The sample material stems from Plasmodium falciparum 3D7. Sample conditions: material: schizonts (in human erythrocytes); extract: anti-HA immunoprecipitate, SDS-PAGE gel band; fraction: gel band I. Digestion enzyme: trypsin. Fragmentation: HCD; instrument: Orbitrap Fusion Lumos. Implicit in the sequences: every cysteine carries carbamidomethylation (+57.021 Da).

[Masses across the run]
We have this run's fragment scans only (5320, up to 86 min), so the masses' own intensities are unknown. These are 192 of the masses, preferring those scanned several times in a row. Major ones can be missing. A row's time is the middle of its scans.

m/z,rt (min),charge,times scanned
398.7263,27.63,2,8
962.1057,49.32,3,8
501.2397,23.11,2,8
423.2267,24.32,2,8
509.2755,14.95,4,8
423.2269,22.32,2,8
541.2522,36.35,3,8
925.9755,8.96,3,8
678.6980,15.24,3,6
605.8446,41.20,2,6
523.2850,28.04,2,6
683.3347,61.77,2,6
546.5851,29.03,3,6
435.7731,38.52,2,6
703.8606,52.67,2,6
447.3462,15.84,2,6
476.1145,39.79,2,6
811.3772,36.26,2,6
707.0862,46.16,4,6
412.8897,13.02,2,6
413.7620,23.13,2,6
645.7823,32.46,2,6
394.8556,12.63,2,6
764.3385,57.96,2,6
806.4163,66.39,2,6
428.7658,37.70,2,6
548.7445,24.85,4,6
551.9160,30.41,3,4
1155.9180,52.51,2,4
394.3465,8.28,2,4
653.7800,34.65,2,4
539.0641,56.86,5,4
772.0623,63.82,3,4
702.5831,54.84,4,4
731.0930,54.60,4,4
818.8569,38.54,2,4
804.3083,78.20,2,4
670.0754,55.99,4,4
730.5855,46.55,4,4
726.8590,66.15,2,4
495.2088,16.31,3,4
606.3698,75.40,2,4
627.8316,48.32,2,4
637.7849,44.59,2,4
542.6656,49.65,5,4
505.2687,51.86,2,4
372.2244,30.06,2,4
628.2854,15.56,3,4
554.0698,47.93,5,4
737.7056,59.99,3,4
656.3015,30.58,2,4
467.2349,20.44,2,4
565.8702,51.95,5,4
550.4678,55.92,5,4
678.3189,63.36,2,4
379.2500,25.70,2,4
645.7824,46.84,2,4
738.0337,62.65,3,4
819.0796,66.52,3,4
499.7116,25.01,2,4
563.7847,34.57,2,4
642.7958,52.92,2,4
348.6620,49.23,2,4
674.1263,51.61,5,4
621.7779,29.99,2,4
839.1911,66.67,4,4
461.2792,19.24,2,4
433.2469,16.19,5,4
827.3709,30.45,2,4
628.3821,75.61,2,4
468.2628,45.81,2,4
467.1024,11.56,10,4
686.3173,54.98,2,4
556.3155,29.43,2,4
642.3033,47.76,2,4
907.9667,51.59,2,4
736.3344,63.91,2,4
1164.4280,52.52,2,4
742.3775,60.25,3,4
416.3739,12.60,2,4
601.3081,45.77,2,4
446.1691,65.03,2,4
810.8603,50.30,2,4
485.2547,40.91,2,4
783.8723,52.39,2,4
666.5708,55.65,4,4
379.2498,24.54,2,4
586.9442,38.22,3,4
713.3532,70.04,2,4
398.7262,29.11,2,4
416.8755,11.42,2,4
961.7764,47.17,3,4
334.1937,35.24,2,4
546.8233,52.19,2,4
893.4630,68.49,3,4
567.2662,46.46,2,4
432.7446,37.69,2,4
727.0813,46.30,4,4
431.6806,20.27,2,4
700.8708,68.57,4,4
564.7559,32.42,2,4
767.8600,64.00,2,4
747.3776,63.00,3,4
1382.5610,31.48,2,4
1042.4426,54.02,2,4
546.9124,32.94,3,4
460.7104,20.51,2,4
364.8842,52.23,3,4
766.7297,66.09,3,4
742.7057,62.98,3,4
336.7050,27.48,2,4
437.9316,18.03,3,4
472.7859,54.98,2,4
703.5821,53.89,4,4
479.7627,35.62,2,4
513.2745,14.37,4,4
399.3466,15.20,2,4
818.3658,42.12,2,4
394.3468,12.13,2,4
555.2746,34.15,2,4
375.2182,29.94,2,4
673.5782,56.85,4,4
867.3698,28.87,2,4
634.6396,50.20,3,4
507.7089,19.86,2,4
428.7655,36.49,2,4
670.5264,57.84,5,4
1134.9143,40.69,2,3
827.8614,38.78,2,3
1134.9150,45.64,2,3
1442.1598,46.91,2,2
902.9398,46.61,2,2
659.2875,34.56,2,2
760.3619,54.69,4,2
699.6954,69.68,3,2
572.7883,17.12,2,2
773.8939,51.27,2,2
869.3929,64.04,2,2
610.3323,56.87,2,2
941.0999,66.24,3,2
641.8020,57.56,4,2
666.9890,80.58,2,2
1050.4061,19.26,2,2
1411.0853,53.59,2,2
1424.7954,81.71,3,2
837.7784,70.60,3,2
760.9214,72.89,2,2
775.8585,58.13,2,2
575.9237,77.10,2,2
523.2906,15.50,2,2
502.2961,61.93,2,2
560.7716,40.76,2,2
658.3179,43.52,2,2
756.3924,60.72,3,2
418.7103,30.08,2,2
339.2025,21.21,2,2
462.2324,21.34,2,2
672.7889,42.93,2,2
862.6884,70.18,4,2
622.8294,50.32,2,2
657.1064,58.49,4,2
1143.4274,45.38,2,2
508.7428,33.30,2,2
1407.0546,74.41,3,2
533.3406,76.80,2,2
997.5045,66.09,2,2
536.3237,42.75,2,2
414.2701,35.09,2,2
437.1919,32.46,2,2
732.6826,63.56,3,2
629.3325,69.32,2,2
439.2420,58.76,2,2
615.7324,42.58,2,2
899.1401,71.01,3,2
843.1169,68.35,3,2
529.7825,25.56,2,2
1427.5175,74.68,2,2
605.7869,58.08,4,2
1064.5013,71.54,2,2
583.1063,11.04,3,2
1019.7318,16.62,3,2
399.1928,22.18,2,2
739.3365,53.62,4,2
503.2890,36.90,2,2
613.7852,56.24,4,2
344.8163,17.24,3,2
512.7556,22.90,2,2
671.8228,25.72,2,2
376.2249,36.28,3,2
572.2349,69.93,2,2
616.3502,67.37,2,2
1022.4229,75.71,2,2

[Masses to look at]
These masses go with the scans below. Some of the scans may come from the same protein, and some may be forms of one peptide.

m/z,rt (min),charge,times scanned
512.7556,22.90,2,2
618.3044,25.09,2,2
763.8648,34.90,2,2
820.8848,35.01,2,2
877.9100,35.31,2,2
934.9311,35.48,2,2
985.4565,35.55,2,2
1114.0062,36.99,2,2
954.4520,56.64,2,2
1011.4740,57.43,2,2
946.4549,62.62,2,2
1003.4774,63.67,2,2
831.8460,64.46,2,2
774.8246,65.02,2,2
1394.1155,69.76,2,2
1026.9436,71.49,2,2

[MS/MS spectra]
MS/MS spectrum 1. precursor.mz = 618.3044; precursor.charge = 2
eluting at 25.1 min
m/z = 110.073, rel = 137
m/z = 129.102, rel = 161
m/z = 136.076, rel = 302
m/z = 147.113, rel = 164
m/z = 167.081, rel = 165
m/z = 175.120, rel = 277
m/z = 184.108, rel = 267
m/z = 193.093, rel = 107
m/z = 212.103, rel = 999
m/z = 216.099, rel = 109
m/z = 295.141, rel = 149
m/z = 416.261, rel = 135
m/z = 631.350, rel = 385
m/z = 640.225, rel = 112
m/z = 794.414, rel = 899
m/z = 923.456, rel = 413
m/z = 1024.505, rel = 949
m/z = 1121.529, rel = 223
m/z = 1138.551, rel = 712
Assignments:
- b2, 212.103
- y8, 1024.505
- y6, 794.414
- y9, 1138.551
- y7, 923.456
- y5, 631.350
- Y immonium, 136.076
- y1, 175.120
- a2, 184.108
- y9-NH3, 1121.529
- b3-H2O, 295.141
- y3, 416.261
- int(NT), 216.099
Sequence: PNTEYNTIQR, 0.99

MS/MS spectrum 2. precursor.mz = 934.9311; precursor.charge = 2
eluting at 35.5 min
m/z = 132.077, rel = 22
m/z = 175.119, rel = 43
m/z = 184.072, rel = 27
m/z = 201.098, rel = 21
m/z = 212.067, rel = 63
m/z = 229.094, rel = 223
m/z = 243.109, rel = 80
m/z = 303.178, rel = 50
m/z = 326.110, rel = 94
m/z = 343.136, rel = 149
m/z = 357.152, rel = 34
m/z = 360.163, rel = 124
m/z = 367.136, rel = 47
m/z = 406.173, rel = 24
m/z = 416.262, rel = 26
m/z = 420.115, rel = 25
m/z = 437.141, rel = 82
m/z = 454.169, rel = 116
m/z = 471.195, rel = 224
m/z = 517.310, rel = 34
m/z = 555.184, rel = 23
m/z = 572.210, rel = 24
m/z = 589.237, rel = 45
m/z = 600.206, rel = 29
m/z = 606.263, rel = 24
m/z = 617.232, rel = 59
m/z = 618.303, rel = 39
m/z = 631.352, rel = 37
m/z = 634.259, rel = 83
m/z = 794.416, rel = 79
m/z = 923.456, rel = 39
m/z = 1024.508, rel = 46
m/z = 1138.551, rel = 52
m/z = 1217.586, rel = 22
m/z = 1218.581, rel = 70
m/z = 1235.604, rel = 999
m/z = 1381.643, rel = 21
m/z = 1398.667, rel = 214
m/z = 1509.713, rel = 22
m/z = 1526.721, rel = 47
Compared with scan 1, the neutral mass is about 633.25 Da heavier. Shared peaks include scan 1's y1, y3, y5, y6, y7, y8 and y9.
Assignments:
- y10, 1235.604
- b4, 471.195
- b2, 229.094
- y11, 1398.667
- b3, 343.136
- b4-NH3, 454.169
- b3-NH3, 326.110
- b5, 634.259
- int(NQ), 243.109
- y6, 794.416
- y10-NH3, 1218.581
- b2-NH3, 212.067
- b5-NH3, 617.232
- y9, 1138.551
- y2, 303.178
- y12, 1526.721
- y8, 1024.508
- y1, 175.119
- y10 2+, 618.303
- y7, 923.456
- y5, 631.352
- int(NNQ), 357.152
- y4, 517.310
- y3, 416.262
- a5, 606.263
- int(NQY), 406.173
- y10-H2O, 1217.586
- y11-NH3, 1381.643
- a2, 201.098
Sequence: NNNQYPNTEYNTIQR, 0.99

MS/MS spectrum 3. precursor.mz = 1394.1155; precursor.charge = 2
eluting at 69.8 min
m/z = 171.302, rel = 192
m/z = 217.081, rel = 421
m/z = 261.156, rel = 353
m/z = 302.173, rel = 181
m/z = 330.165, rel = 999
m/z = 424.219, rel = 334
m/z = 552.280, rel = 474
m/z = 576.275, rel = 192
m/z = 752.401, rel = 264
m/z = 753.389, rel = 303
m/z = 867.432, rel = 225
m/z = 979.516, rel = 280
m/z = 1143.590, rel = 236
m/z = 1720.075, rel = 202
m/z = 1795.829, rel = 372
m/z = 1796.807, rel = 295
Assignments:
- b3, 330.165
- y4, 552.280
- b2, 217.081
- y14, 1795.829
- y2, 261.156
- y3, 424.219
- y6, 752.401
- y9, 1143.590
- y7, 867.432
- a3, 302.173
Sequence: TDLFCQNINYM(ox)NNYLN(deam)SIQYNK, 0.65; else TDLFCQNINYM(ox)N(deam)NYLNSIQYNK, 0.05; else TDLFCQNIN(deam)YM(ox)NNYLNSIQYNK, 0.05; else TDLFCQNINYM(ox)NN(deam)YLNSIQYNK, 0.05
The peaks do not settle the modification site.

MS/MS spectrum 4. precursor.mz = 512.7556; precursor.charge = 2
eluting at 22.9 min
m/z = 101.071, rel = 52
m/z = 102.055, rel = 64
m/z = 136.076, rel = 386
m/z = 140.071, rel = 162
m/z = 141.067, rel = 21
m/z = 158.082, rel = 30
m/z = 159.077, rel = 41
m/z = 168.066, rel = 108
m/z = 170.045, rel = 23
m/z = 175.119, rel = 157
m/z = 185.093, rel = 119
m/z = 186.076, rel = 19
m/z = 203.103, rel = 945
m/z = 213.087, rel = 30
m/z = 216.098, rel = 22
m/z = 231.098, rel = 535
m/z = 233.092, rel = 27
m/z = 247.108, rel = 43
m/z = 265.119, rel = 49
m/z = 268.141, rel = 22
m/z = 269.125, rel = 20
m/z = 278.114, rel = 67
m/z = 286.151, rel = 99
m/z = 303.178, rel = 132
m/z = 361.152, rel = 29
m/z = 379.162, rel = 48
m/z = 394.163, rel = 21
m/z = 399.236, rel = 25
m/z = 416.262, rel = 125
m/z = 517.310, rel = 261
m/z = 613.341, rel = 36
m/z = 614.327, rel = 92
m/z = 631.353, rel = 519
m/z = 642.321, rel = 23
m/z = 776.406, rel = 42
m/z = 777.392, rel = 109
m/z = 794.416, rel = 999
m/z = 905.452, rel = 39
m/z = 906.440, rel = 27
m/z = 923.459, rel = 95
Compared with scan 1, the neutral mass is about 211.10 Da lighter. The peaks in common include scan 1's y1, y3, y5, y6 and y7.
Assignments:
- y6, 794.416
- a2, 203.103
- b2, 231.098
- y5, 631.353
- Y immonium, 136.076
- y4, 517.310
- y1, 175.119
- y2, 303.178
- y3, 416.262
- y6-NH3, 777.392
- y2-NH3, 286.151
- y7, 923.459
- y5-NH3, 614.327
- int(YN), 278.114
- E immonium, 102.055
- Q immonium, 101.071
- int(YNT), 379.162
- y6-H2O, 776.406
- y7-H2O, 905.452
- y5-H2O, 613.341
- b2-H2O, 213.087
- int(YNT-H2O), 361.152
- y7-NH3, 906.440
- y3-NH3, 399.236
- int(NT), 216.098
- b3, 394.163
Sequence: TEYNTIQR, 0.99

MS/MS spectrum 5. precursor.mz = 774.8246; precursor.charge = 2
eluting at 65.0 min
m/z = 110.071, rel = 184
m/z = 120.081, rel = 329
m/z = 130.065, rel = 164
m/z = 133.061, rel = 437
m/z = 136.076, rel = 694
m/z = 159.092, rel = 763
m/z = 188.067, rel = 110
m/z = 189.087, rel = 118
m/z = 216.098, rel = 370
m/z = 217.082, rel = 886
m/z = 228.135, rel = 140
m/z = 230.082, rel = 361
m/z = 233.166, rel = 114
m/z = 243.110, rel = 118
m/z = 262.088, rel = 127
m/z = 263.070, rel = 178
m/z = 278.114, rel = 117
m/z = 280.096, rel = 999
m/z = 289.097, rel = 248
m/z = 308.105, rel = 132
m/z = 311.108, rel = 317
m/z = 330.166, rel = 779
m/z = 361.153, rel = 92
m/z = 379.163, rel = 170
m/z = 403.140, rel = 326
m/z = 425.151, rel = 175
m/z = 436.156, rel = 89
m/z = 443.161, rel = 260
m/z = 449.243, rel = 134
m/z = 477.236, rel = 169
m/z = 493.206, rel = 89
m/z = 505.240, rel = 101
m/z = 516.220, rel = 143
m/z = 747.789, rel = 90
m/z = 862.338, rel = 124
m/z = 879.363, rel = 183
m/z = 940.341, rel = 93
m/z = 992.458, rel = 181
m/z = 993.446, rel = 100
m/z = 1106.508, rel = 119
Assignments:
- y2, 280.096
- b2, 217.082
- b3, 330.166
- Y immonium, 136.076
- y1, 133.061
- y2-CH4SO, 216.098
- F immonium, 120.081
- int(CQN), 403.140
- int(YM(ox)), 311.108
- y3, 443.161
- int(CQ), 289.097
- b7, 879.363
- b8, 992.458
- y2-NH3, 263.070
- y3-H2O, 425.151
- y3-CH4SO, 379.163
- b4, 477.236
- int(CQNI), 516.220
- int(NI), 228.135
- a4, 449.243
- int(FC), 308.105
- y2-H2O, 262.088
- b7-NH3, 862.338
- b9, 1106.508
- a2, 189.087
- int(QN), 243.110
- int(NY), 278.114
- int(NINY), 505.240
- y4-CH4SO, 493.206
Sequence: TDLFCQNINYM(ox)N, 0.99

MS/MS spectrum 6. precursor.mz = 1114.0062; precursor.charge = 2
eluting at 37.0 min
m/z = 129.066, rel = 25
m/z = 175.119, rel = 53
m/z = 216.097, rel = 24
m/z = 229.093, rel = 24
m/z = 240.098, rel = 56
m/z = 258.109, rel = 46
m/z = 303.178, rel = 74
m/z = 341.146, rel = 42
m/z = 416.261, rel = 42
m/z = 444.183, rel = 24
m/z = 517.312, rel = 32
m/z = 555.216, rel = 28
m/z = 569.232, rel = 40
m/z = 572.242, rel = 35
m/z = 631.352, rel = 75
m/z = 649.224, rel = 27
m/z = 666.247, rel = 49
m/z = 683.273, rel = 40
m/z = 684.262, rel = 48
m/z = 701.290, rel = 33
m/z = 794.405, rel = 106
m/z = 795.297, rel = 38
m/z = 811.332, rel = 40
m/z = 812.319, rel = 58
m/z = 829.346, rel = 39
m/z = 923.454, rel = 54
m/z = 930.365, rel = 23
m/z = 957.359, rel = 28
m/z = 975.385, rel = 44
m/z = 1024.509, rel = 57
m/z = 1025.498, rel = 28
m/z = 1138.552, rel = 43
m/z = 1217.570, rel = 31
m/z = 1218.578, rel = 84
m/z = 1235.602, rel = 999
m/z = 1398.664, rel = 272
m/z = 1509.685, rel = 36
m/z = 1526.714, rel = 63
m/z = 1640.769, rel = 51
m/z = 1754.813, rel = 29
Compared with scan 2, this peptide measures about 358.15 Da heavier. Shared peaks include scan 2's y4, y5, y7, y8, y9, y10, y11 and y12. Shifted by that mass: that scan's b3 to 701.290 (b6 here), b4 to 829.346 (b7 here).
Assignments:
- y10, 1235.602
- y11, 1398.664
- y10-NH3, 1218.578
- y5, 631.352
- y2, 303.178
- y12, 1526.714
- b7-NH3, 812.319
- y8, 1024.509
- b2-H2O, 240.098
- y7, 923.454
- y1, 175.119
- y13, 1640.769
- b6-NH3, 684.262
- b2, 258.109
- b8-NH3, 975.385
- y9, 1138.552
- b3-H2O, 341.146
- y3, 416.261
- b6-H2O, 683.273
- b7-H2O, 811.332
- b5-H2O, 569.232
- b7, 829.346
- y12-NH3, 1509.685
- b6, 701.290
- y4, 517.312
- y14, 1754.813
- int(TNNN), 444.183
- int(TN), 216.097
- int(NN), 229.093
Sequence: EQTNNNQYPNTEYNTIQR, 0.99

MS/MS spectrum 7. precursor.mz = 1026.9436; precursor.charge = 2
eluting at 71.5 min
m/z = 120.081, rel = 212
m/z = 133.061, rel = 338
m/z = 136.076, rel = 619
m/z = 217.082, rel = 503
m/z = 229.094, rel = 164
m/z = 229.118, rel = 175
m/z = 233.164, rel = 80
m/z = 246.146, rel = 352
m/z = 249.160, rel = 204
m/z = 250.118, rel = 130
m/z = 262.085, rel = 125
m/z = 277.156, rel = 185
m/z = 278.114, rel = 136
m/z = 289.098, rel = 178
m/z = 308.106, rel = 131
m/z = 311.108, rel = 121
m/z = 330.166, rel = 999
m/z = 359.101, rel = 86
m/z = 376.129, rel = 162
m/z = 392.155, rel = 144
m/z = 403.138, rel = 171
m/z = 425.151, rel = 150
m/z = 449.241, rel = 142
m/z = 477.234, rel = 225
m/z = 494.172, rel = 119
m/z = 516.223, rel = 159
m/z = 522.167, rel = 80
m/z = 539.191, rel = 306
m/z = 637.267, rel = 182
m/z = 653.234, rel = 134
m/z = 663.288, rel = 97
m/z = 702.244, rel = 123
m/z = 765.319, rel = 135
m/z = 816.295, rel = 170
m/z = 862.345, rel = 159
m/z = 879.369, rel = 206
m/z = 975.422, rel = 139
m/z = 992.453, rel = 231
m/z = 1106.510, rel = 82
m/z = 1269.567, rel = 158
Relative to scan 5, this peptide measures about 504.24 Da heavier. The peaks in common include scan 5's b2, b3, b4, b7, b8, b9 and y1.
Assignments:
- b3, 330.166
- Y immonium, 136.076
- b2, 217.082
- y2, 246.146
- y1, 133.061
- int(NYM(ox)N), 539.191
- b8, 992.453
- b4, 477.234
- F immonium, 120.081
- b7, 879.369
- int(YL-CO), 249.160
- int(YL), 277.156
- b5, 637.267
- int(CQ), 289.098
- y2-NH3, 229.118
- int(CQN), 403.138
- int(NN), 229.094
- int(M(ox)NN), 376.129
- b7-NH3, 862.345
- int(CQNI), 516.223
- b10, 1269.567
- int(NYM(ox)), 425.151
- int(NNY), 392.155
- a4, 449.241
- b8-NH3, 975.422
- int(NY), 278.114
- b6, 765.319
- int(FC), 308.106
- int(NY-CO), 250.118
- int(M(ox)N), 262.085
- int(YM(ox)), 311.108
- b9, 1106.510
Sequence: TDLFCQNINYM(ox)NNYLN, 0.99

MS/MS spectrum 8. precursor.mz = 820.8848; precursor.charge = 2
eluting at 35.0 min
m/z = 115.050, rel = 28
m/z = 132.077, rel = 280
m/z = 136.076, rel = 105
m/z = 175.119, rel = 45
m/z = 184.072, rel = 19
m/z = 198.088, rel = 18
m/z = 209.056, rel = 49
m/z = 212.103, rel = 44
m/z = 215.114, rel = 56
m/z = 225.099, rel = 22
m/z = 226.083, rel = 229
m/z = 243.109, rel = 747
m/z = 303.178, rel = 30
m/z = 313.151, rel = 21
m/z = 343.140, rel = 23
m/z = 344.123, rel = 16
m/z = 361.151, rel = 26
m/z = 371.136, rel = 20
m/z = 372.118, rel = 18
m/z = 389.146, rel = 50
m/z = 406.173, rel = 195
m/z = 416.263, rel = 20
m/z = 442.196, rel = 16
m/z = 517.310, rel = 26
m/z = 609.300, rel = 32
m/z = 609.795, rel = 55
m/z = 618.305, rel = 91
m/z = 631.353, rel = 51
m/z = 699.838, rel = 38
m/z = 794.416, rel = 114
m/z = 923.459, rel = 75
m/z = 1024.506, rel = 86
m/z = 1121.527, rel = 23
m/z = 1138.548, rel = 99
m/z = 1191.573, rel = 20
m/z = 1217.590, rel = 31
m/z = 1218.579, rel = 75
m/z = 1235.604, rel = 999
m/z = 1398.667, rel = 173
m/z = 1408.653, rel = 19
Compared with scan 2, this peptide measures about 228.09 Da lighter. Recurring here: scan 2's y5, y6, y7, y8, y9, y10, y10 2+ and y11. Shifted by that mass: that scan's b4 to 243.109 (b2 here), b5 to 406.173 (b3 here).
Assignments:
- y10, 1235.604
- b2, 243.109
- b2-NH3, 226.083
- b3, 406.173
- y11, 1398.667
- y6, 794.416
- Y immonium, 136.076
- y9, 1138.548
- y10 2+, 618.305
- y8, 1024.506
- y7, 923.459
- y10-NH3, 1218.579
- a2, 215.114
- y10-NH3 2+, 609.795
- y5, 631.353
- b3-NH3, 389.146
- y1, 175.119
- int(PN), 212.103
- y11 2+, 699.838
- y10-H2O 2+, 609.300
- y10-H2O, 1217.590
- y2, 303.178
- y4, 517.310
- y9-NH3, 1121.527
- b2-H2O, 225.099
- int(PNT), 313.151
- y3, 416.263
- int(PNTE), 442.196
Sequence: NQYPNTEYNTIQR, 0.99

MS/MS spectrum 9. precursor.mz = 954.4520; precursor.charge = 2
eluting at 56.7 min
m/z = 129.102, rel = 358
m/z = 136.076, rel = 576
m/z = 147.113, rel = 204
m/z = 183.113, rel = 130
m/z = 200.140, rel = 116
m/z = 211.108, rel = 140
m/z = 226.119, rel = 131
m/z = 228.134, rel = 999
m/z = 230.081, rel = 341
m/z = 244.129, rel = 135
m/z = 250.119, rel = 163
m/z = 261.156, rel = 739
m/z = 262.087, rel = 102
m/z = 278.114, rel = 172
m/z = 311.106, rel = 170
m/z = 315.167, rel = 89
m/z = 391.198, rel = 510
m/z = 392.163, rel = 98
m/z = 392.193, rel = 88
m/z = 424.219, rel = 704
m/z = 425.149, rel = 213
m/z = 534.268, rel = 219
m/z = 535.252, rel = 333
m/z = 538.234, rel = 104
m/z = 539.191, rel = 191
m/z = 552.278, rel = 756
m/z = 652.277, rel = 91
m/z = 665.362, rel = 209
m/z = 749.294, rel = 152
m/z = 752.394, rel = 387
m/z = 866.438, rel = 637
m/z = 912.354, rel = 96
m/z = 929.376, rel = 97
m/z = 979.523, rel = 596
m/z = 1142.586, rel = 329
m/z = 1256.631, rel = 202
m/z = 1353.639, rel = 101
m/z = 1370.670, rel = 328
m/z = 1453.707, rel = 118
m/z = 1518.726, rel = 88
Assignments:
- b2, 228.134
- y4, 552.278
- y2, 261.156
- y3, 424.219
- y7, 866.438
- y8, 979.523
- Y immonium, 136.076
- b3, 391.198
- y6, 752.394
- y1-H2O, 129.102
- y4-NH3, 535.252
- y9, 1142.586
- y11, 1370.670
- y4-H2O, 534.268
- int(NYM(ox)), 425.149
- y5, 665.362
- y1, 147.113
- y10, 1256.631
- int(NYM(ox)N), 539.191
- int(NY), 278.114
- int(YM(ox)), 311.106
- int(NY-CO), 250.119
- b6-NH3, 749.294
- b2-NH3, 211.108
- y2-NH3, 244.129
- y12-CH4SO, 1453.707
- a2, 200.140
- b4, 538.234
- int(M(ox)N), 262.087
- y11-NH3, 1353.639
- b7, 929.376
- b7-NH3, 912.354
- b5, 652.277
- int(LNS), 315.167
Sequence: INYM(ox)NNYLNSIQYNK, 0.99

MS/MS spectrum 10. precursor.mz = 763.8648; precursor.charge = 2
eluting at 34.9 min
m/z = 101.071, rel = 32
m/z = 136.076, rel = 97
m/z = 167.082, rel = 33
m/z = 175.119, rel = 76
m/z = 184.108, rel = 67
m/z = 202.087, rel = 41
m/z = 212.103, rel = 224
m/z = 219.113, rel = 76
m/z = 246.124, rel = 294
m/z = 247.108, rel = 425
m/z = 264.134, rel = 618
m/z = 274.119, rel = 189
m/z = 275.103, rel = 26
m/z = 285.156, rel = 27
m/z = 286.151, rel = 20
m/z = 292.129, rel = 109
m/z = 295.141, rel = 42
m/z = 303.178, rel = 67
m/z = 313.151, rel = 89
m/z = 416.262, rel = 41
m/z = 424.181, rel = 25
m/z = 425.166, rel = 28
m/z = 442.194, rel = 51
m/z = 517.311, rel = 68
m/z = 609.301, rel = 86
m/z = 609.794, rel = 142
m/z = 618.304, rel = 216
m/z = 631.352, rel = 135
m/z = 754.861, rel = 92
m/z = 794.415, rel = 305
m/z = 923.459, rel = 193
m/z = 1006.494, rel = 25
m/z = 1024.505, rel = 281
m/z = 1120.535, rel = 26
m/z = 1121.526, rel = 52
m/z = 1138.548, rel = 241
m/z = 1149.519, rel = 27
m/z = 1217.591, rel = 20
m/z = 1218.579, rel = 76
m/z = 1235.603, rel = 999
Compared with scan 8, the neutral mass is about 114.04 Da lighter. The peaks in common include scan 8's y4, y5, y6, y7, y8, y9, y10 and y10 2+. Moved by the same mass: that scan's b3 to 292.129 (b2 here).
Assignments:
- y10, 1235.603
- a2, 264.134
- y6, 794.415
- y8, 1024.505
- y9, 1138.548
- int(PN), 212.103
- y10 2+, 618.304
- y7, 923.459
- b2-H2O, 274.119
- y10-NH3 2+, 609.794
- y5, 631.352
- b2, 292.129
- Y immonium, 136.076
- p-H2O 2+, 754.861
- int(PNT), 313.151
- y10-H2O 2+, 609.301
- y1, 175.119
- y10-NH3, 1218.579
- y4, 517.311
- y2, 303.178
- int(PN-CO), 184.108
- y9-NH3, 1121.526
- int(PNTE), 442.194
- int(PNT-H2O), 295.141
- y3, 416.262
- a1, 101.071
- b2-NH3, 275.103
- y9-H2O, 1120.535
- y8-H2O, 1006.494
- y10-H2O, 1217.591
- y2-NH3, 286.151
Sequence: QYPNTEYNTIQR, 0.99

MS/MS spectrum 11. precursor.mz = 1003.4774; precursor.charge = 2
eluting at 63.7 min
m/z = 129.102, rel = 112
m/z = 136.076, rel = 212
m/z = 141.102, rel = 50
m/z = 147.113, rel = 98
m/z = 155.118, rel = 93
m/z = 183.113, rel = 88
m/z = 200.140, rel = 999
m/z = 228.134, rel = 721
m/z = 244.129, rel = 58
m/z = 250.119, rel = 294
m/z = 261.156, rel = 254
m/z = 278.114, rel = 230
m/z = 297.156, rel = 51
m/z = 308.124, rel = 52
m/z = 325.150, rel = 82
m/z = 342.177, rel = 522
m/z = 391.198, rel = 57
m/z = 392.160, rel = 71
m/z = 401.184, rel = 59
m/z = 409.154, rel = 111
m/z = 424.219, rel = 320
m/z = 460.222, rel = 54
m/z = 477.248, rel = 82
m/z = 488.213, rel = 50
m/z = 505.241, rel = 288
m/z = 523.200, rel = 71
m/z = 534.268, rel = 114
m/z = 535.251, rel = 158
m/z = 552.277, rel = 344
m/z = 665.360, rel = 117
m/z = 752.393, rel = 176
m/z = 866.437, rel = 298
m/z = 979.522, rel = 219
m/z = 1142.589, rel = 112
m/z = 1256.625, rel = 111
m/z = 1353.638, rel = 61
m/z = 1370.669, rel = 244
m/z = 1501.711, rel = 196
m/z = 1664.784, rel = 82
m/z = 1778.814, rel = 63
Relative to scan 9, this peptide measures about 98.05 Da heavier. The peaks in common include that scan's y4, y5, y6, y7, y8, y9, y10 and y11.
Assignments:
- a2, 200.140
- b2, 228.134
- b3, 342.177
- y4, 552.277
- y3, 424.219
- y7, 866.437
- int(NY-CO), 250.119
- b4, 505.241
- y2, 261.156
- y11, 1370.669
- int(NY), 278.114
- y8, 979.522
- Y immonium, 136.076
- y12, 1501.711
- y6, 752.393
- y4-NH3, 535.251
- y5, 665.360
- y4-H2O, 534.268
- y1-H2O, 129.102
- y9, 1142.589
- y10, 1256.625
- int(NYM), 409.154
- y1, 147.113
- b3-NH3, 325.150
- y13, 1664.784
- a4, 477.248
- int(NYMN), 523.200
- int(NNY), 392.160
- y14, 1778.814
- y11-NH3, 1353.638
- y2-NH3, 244.129
- int(INY), 391.198
- b4-NH3, 488.213
Sequence: NINYMNNYLNSIQYNK, 0.99

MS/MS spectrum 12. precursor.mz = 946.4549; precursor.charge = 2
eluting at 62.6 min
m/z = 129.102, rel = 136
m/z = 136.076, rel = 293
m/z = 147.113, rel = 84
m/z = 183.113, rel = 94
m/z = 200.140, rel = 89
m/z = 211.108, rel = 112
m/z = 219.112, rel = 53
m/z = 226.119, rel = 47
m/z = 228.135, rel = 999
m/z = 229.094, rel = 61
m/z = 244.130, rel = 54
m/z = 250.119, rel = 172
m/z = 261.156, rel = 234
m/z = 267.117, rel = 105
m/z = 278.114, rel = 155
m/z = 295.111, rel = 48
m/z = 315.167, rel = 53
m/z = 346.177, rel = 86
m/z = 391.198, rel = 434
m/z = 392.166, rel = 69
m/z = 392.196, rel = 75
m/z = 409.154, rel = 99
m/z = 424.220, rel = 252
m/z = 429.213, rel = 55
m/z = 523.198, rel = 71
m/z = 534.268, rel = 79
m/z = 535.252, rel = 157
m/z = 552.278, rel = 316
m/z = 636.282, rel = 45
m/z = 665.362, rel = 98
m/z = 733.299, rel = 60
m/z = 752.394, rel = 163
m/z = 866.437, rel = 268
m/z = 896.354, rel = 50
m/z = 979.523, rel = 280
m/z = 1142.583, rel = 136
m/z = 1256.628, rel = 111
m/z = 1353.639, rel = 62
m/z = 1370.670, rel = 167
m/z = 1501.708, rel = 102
Compared with scan 9, the neutral mass is about 15.99 Da lighter. The peaks in common include scan 9's y4, y5, y6, y7, y8, y9, y10 and y11. Moved by the same mass: scan 9's b5 to 636.282.
Assignments:
- b2, 228.135
- b3, 391.198
- y4, 552.278
- Y immonium, 136.076
- y8, 979.523
- y7, 866.437
- y3, 424.220
- y2, 261.156
- int(NY-CO), 250.119
- y11, 1370.670
- y6, 752.394
- y4-NH3, 535.252
- int(NY), 278.114
- y9, 1142.583
- y1-H2O, 129.102
- b2-NH3, 211.108
- y10, 1256.628
- int(YM-CO), 267.117
- y12, 1501.708
- int(NYM), 409.154
- y5, 665.362
- a2, 200.140
- y1, 147.113
- y4-H2O, 534.268
- int(NYMN), 523.198
- y11-NH3, 1353.639
- int(NN), 229.094
- b6-NH3, 733.299
- y2-NH3, 244.130
- int(LNS), 315.167
- b7-NH3, 896.354
- int(YM), 295.111
- b5, 636.282
Sequence: INYMNNYLNSIQYNK, 0.99

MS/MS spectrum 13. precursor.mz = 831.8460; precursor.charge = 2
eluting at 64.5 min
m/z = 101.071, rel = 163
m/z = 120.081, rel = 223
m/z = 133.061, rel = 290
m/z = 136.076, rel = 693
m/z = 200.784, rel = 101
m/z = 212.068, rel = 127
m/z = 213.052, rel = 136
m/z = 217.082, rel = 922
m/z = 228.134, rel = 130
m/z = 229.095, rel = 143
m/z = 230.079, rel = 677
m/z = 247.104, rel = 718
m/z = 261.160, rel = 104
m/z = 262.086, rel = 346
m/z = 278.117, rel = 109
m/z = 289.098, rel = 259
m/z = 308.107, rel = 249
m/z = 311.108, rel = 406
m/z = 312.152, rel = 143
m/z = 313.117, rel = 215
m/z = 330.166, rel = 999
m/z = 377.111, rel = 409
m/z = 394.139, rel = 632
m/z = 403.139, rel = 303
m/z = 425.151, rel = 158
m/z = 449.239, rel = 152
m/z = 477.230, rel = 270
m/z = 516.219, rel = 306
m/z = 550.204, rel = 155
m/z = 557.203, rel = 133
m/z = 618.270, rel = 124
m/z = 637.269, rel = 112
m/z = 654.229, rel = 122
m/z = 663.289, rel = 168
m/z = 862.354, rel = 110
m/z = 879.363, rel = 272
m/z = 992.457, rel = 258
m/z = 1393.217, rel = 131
Against scan 5, this peptide measures about 114.04 Da heavier. Shared peaks include scan 5's b2, b3, b4, b7, b8 and y1. Shifted by that mass: that scan's y2 to 394.139 (y3 here), y3 to 557.203 (y4 here).
Assignments:
- b3, 330.166
- b2, 217.082
- y2, 247.104
- Y immonium, 136.076
- y2-NH3, 230.079
- y3, 394.139
- y3-NH3, 377.111
- int(YM(ox)), 311.108
- int(M(ox)N), 262.086
- int(CQN), 403.139
- y1, 133.061
- b7, 879.363
- b4, 477.230
- int(CQ), 289.098
- b8, 992.457
- int(FC), 308.107
- F immonium, 120.081
- Q immonium, 101.071
- int(NYM(ox)), 425.151
- int(FCQN), 550.204
- a4, 449.239
- y2-H2O, 229.095
- b3-H2O, 312.152
- y4, 557.203
- int(NI), 228.134
- y5-NH3, 654.229
- b5, 637.269
- int(LF), 261.160
Sequence: TDLFCQNINYM(ox)NN, 0.99

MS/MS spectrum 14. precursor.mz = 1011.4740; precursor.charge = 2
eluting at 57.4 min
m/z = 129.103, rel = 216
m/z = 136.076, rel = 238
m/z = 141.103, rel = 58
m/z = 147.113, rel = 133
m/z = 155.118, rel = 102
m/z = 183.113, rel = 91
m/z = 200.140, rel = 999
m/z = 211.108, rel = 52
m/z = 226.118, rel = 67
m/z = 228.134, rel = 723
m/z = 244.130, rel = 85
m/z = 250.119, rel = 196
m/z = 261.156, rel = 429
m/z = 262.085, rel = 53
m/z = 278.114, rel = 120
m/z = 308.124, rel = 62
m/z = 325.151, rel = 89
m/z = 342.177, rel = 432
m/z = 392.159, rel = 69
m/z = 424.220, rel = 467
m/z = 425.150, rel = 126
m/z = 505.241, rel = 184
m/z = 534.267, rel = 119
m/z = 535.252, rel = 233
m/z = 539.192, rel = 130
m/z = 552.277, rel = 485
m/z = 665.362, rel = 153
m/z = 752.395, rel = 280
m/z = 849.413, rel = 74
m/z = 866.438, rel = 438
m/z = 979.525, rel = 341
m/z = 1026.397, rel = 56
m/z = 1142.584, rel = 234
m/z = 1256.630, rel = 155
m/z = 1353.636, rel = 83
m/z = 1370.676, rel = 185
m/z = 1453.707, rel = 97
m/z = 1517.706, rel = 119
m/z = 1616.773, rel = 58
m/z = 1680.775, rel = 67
Relative to scan 11, this peptide measures about 15.99 Da heavier. Recurring here: that scan's y4, y5, y6, y7, y8, y9, y10 and y11. Shifted by that mass: that scan's y12 to 1517.706, y13 to 1680.775.
Assignments:
- a2, 200.140
- b2, 228.134
- y4, 552.277
- y3, 424.220
- y7, 866.438
- b3, 342.177
- y2, 261.156
- y8, 979.525
- y6, 752.395
- Y immonium, 136.076
- y9, 1142.584
- y4-NH3, 535.252
- y1-H2O, 129.103
- int(NY-CO), 250.119
- y11, 1370.676
- b4, 505.241
- y10, 1256.630
- y5, 665.362
- y1, 147.113
- int(NYM(ox)N), 539.192
- int(NYM(ox)), 425.150
- int(NY), 278.114
- y12, 1517.706
- y4-H2O, 534.267
- y12-CH4SO, 1453.707
- b3-NH3, 325.151
- y2-NH3, 244.130
- y11-NH3, 1353.636
- y7-NH3, 849.413
- int(NNY), 392.159
- y13, 1680.775
- y13-CH4SO, 1616.773
- b8-NH3, 1026.397
- int(M(ox)N), 262.085
- b2-NH3, 211.108
Sequence: NINYM(ox)NNYLNSIQYNK, 0.99

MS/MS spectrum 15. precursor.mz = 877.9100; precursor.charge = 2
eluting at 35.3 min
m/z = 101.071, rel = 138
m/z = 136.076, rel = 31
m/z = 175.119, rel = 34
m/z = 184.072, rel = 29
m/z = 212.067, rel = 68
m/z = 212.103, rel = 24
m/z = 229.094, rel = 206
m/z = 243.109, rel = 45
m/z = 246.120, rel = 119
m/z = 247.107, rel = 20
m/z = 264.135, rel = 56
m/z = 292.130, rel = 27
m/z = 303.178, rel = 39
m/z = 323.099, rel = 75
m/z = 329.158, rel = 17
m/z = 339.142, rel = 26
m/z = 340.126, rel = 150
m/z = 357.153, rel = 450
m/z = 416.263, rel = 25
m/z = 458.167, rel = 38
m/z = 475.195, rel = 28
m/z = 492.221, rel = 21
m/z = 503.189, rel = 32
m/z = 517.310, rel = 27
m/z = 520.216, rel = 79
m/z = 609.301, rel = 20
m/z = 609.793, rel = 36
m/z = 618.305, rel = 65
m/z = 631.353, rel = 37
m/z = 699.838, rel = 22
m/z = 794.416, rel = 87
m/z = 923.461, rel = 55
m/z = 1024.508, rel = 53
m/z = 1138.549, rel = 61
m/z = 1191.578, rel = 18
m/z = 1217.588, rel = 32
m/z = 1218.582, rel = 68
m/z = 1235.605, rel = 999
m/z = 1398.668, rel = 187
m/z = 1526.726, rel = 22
Relative to scan 2, the neutral mass is about 114.04 Da lighter. Recurring here: that scan's y6, y7, y8, y9, y10, y10 2+, y11 and y12. Shifted by that mass: that scan's b4 to 357.153 (b3 here), b5 to 520.216 (b4 here).
Assignments:
- y10, 1235.605
- b3, 357.153
- b2, 229.094
- y11, 1398.668
- b3-NH3, 340.126
- Q immonium, 101.071
- y6, 794.416
- b4, 520.216
- y10-NH3, 1218.582
- b2-NH3, 212.067
- y10 2+, 618.305
- y9, 1138.549
- int(QY-CO), 264.135
- y7, 923.461
- y8, 1024.508
- int(NQ), 243.109
- y2, 303.178
- y5, 631.353
- y10-NH3 2+, 609.793
- y1, 175.119
- y10-H2O, 1217.588
- b4-NH3, 503.189
- Y immonium, 136.076
- y4, 517.310
- int(QY), 292.130
- b3-H2O, 339.142
- y3, 416.263
- int(PN), 212.103
- y11 2+, 699.838
- y12, 1526.726
- a4, 492.221
- y10-H2O 2+, 609.301
- a3, 329.158
Sequence: NNQYPNTEYNTIQR, 0.99

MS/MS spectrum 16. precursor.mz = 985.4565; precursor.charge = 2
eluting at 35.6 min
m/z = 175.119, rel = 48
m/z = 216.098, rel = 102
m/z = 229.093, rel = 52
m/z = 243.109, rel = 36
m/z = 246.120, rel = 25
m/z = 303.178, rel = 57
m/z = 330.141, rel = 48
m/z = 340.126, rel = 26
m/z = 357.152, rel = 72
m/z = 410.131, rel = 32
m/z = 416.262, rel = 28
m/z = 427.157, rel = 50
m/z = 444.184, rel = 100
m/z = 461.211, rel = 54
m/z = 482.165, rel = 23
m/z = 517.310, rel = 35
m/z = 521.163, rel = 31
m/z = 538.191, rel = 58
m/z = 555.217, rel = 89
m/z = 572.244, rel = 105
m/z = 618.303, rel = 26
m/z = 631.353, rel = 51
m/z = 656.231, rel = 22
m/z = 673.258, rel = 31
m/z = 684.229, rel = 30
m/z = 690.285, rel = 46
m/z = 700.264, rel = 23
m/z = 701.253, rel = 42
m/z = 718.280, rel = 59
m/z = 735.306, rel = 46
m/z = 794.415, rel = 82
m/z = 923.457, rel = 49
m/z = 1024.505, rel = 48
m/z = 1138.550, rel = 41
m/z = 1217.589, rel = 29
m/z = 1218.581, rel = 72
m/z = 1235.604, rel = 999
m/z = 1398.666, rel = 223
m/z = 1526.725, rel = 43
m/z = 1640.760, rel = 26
Against scan 2, the neutral mass is about 101.05 Da heavier. Shared peaks include that scan's y6, y7, y8, y9, y10, y10 2+, y11 and y12. Shifted by that mass: scan 2's b2 to 330.141 (b3 here), b3 to 444.184 (b4 here), b4 to 572.244 (b5 here), b5 to 735.306 (b6 here).
Assignments:
- y10, 1235.604
- y11, 1398.666
- b5, 572.244
- b2, 216.098
- b4, 444.184
- b5-NH3, 555.217
- y6, 794.415
- y10-NH3, 1218.581
- int(NNQ), 357.152
- b6-NH3, 718.280
- y2, 303.178
- int(NN), 229.093
- y5, 631.353
- b4-NH3, 427.157
- y7, 923.457
- y8, 1024.505
- y1, 175.119
- b3, 330.141
- b6, 735.306
- y12, 1526.725
- y9, 1138.550
- int(NQ), 243.109
- y4, 517.310
- y10-H2O, 1217.589
- y3, 416.262
- y10 2+, 618.303
- y13, 1640.760
Sequence: TNNNQYPNTEYNTIQR, 0.99

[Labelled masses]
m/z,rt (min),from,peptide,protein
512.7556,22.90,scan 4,TEYNTIQR,Merozoite surface protein MSA180 (Q8IJQ4)
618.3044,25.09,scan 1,PNTEYNTIQR,Merozoite surface protein MSA180 (Q8IJQ4)
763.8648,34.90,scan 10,QYPNTEYNTIQR,Merozoite surface protein MSA180 (Q8IJQ4)
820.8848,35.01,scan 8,NQYPNTEYNTIQR,Merozoite surface protein MSA180 (Q8IJQ4)
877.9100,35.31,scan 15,NNQYPNTEYNTIQR,Merozoite surface protein MSA180 (Q8IJQ4)
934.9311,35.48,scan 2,NNNQYPNTEYNTIQR,Merozoite surface protein MSA180 (Q8IJQ4)
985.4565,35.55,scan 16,TNNNQYPNTEYNTIQR,Merozoite surface protein MSA180 (Q8IJQ4)
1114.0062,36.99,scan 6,EQTNNNQYPNTEYNTIQR,Merozoite surface protein MSA180 (Q8IJQ4)
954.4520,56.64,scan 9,INYM(ox)NNYLNSIQYNK,Merozoite surface protein MSA180 (Q8IJQ4)
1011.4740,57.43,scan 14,NINYM(ox)NNYLNSIQYNK,Merozoite surface protein MSA180 (Q8IJQ4)
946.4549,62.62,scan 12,INYMNNYLNSIQYNK,Merozoite surface protein MSA180 (Q8IJQ4)
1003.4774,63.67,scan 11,NINYMNNYLNSIQYNK,Merozoite surface protein MSA180 (Q8IJQ4)
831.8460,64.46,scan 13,TDLFCQNINYM(ox)NN,Merozoite surface protein MSA180 (Q8IJQ4)
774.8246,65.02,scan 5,TDLFCQNINYM(ox)N,Merozoite surface protein MSA180 (Q8IJQ4)
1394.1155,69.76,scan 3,TDLFCQNINYM(ox)NNYLN(deam)SIQYNK (site uncertain),Merozoite surface protein MSA180 (Q8IJQ4)
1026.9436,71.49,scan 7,TDLFCQNINYM(ox)NNYLN,Merozoite surface protein MSA180 (Q8IJQ4)

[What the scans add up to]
- Scans 1, 2, 3, 4, 5, 6, 7, 8, 9, 10, 11, 12, 13, 14, 15 and 16: 14 peptides of Merozoite surface protein MSA180 (PF3D7_1014100, Q8IJQ4). These scans cover residues 1085-1102 and 1121-1142 of its 1455 residues.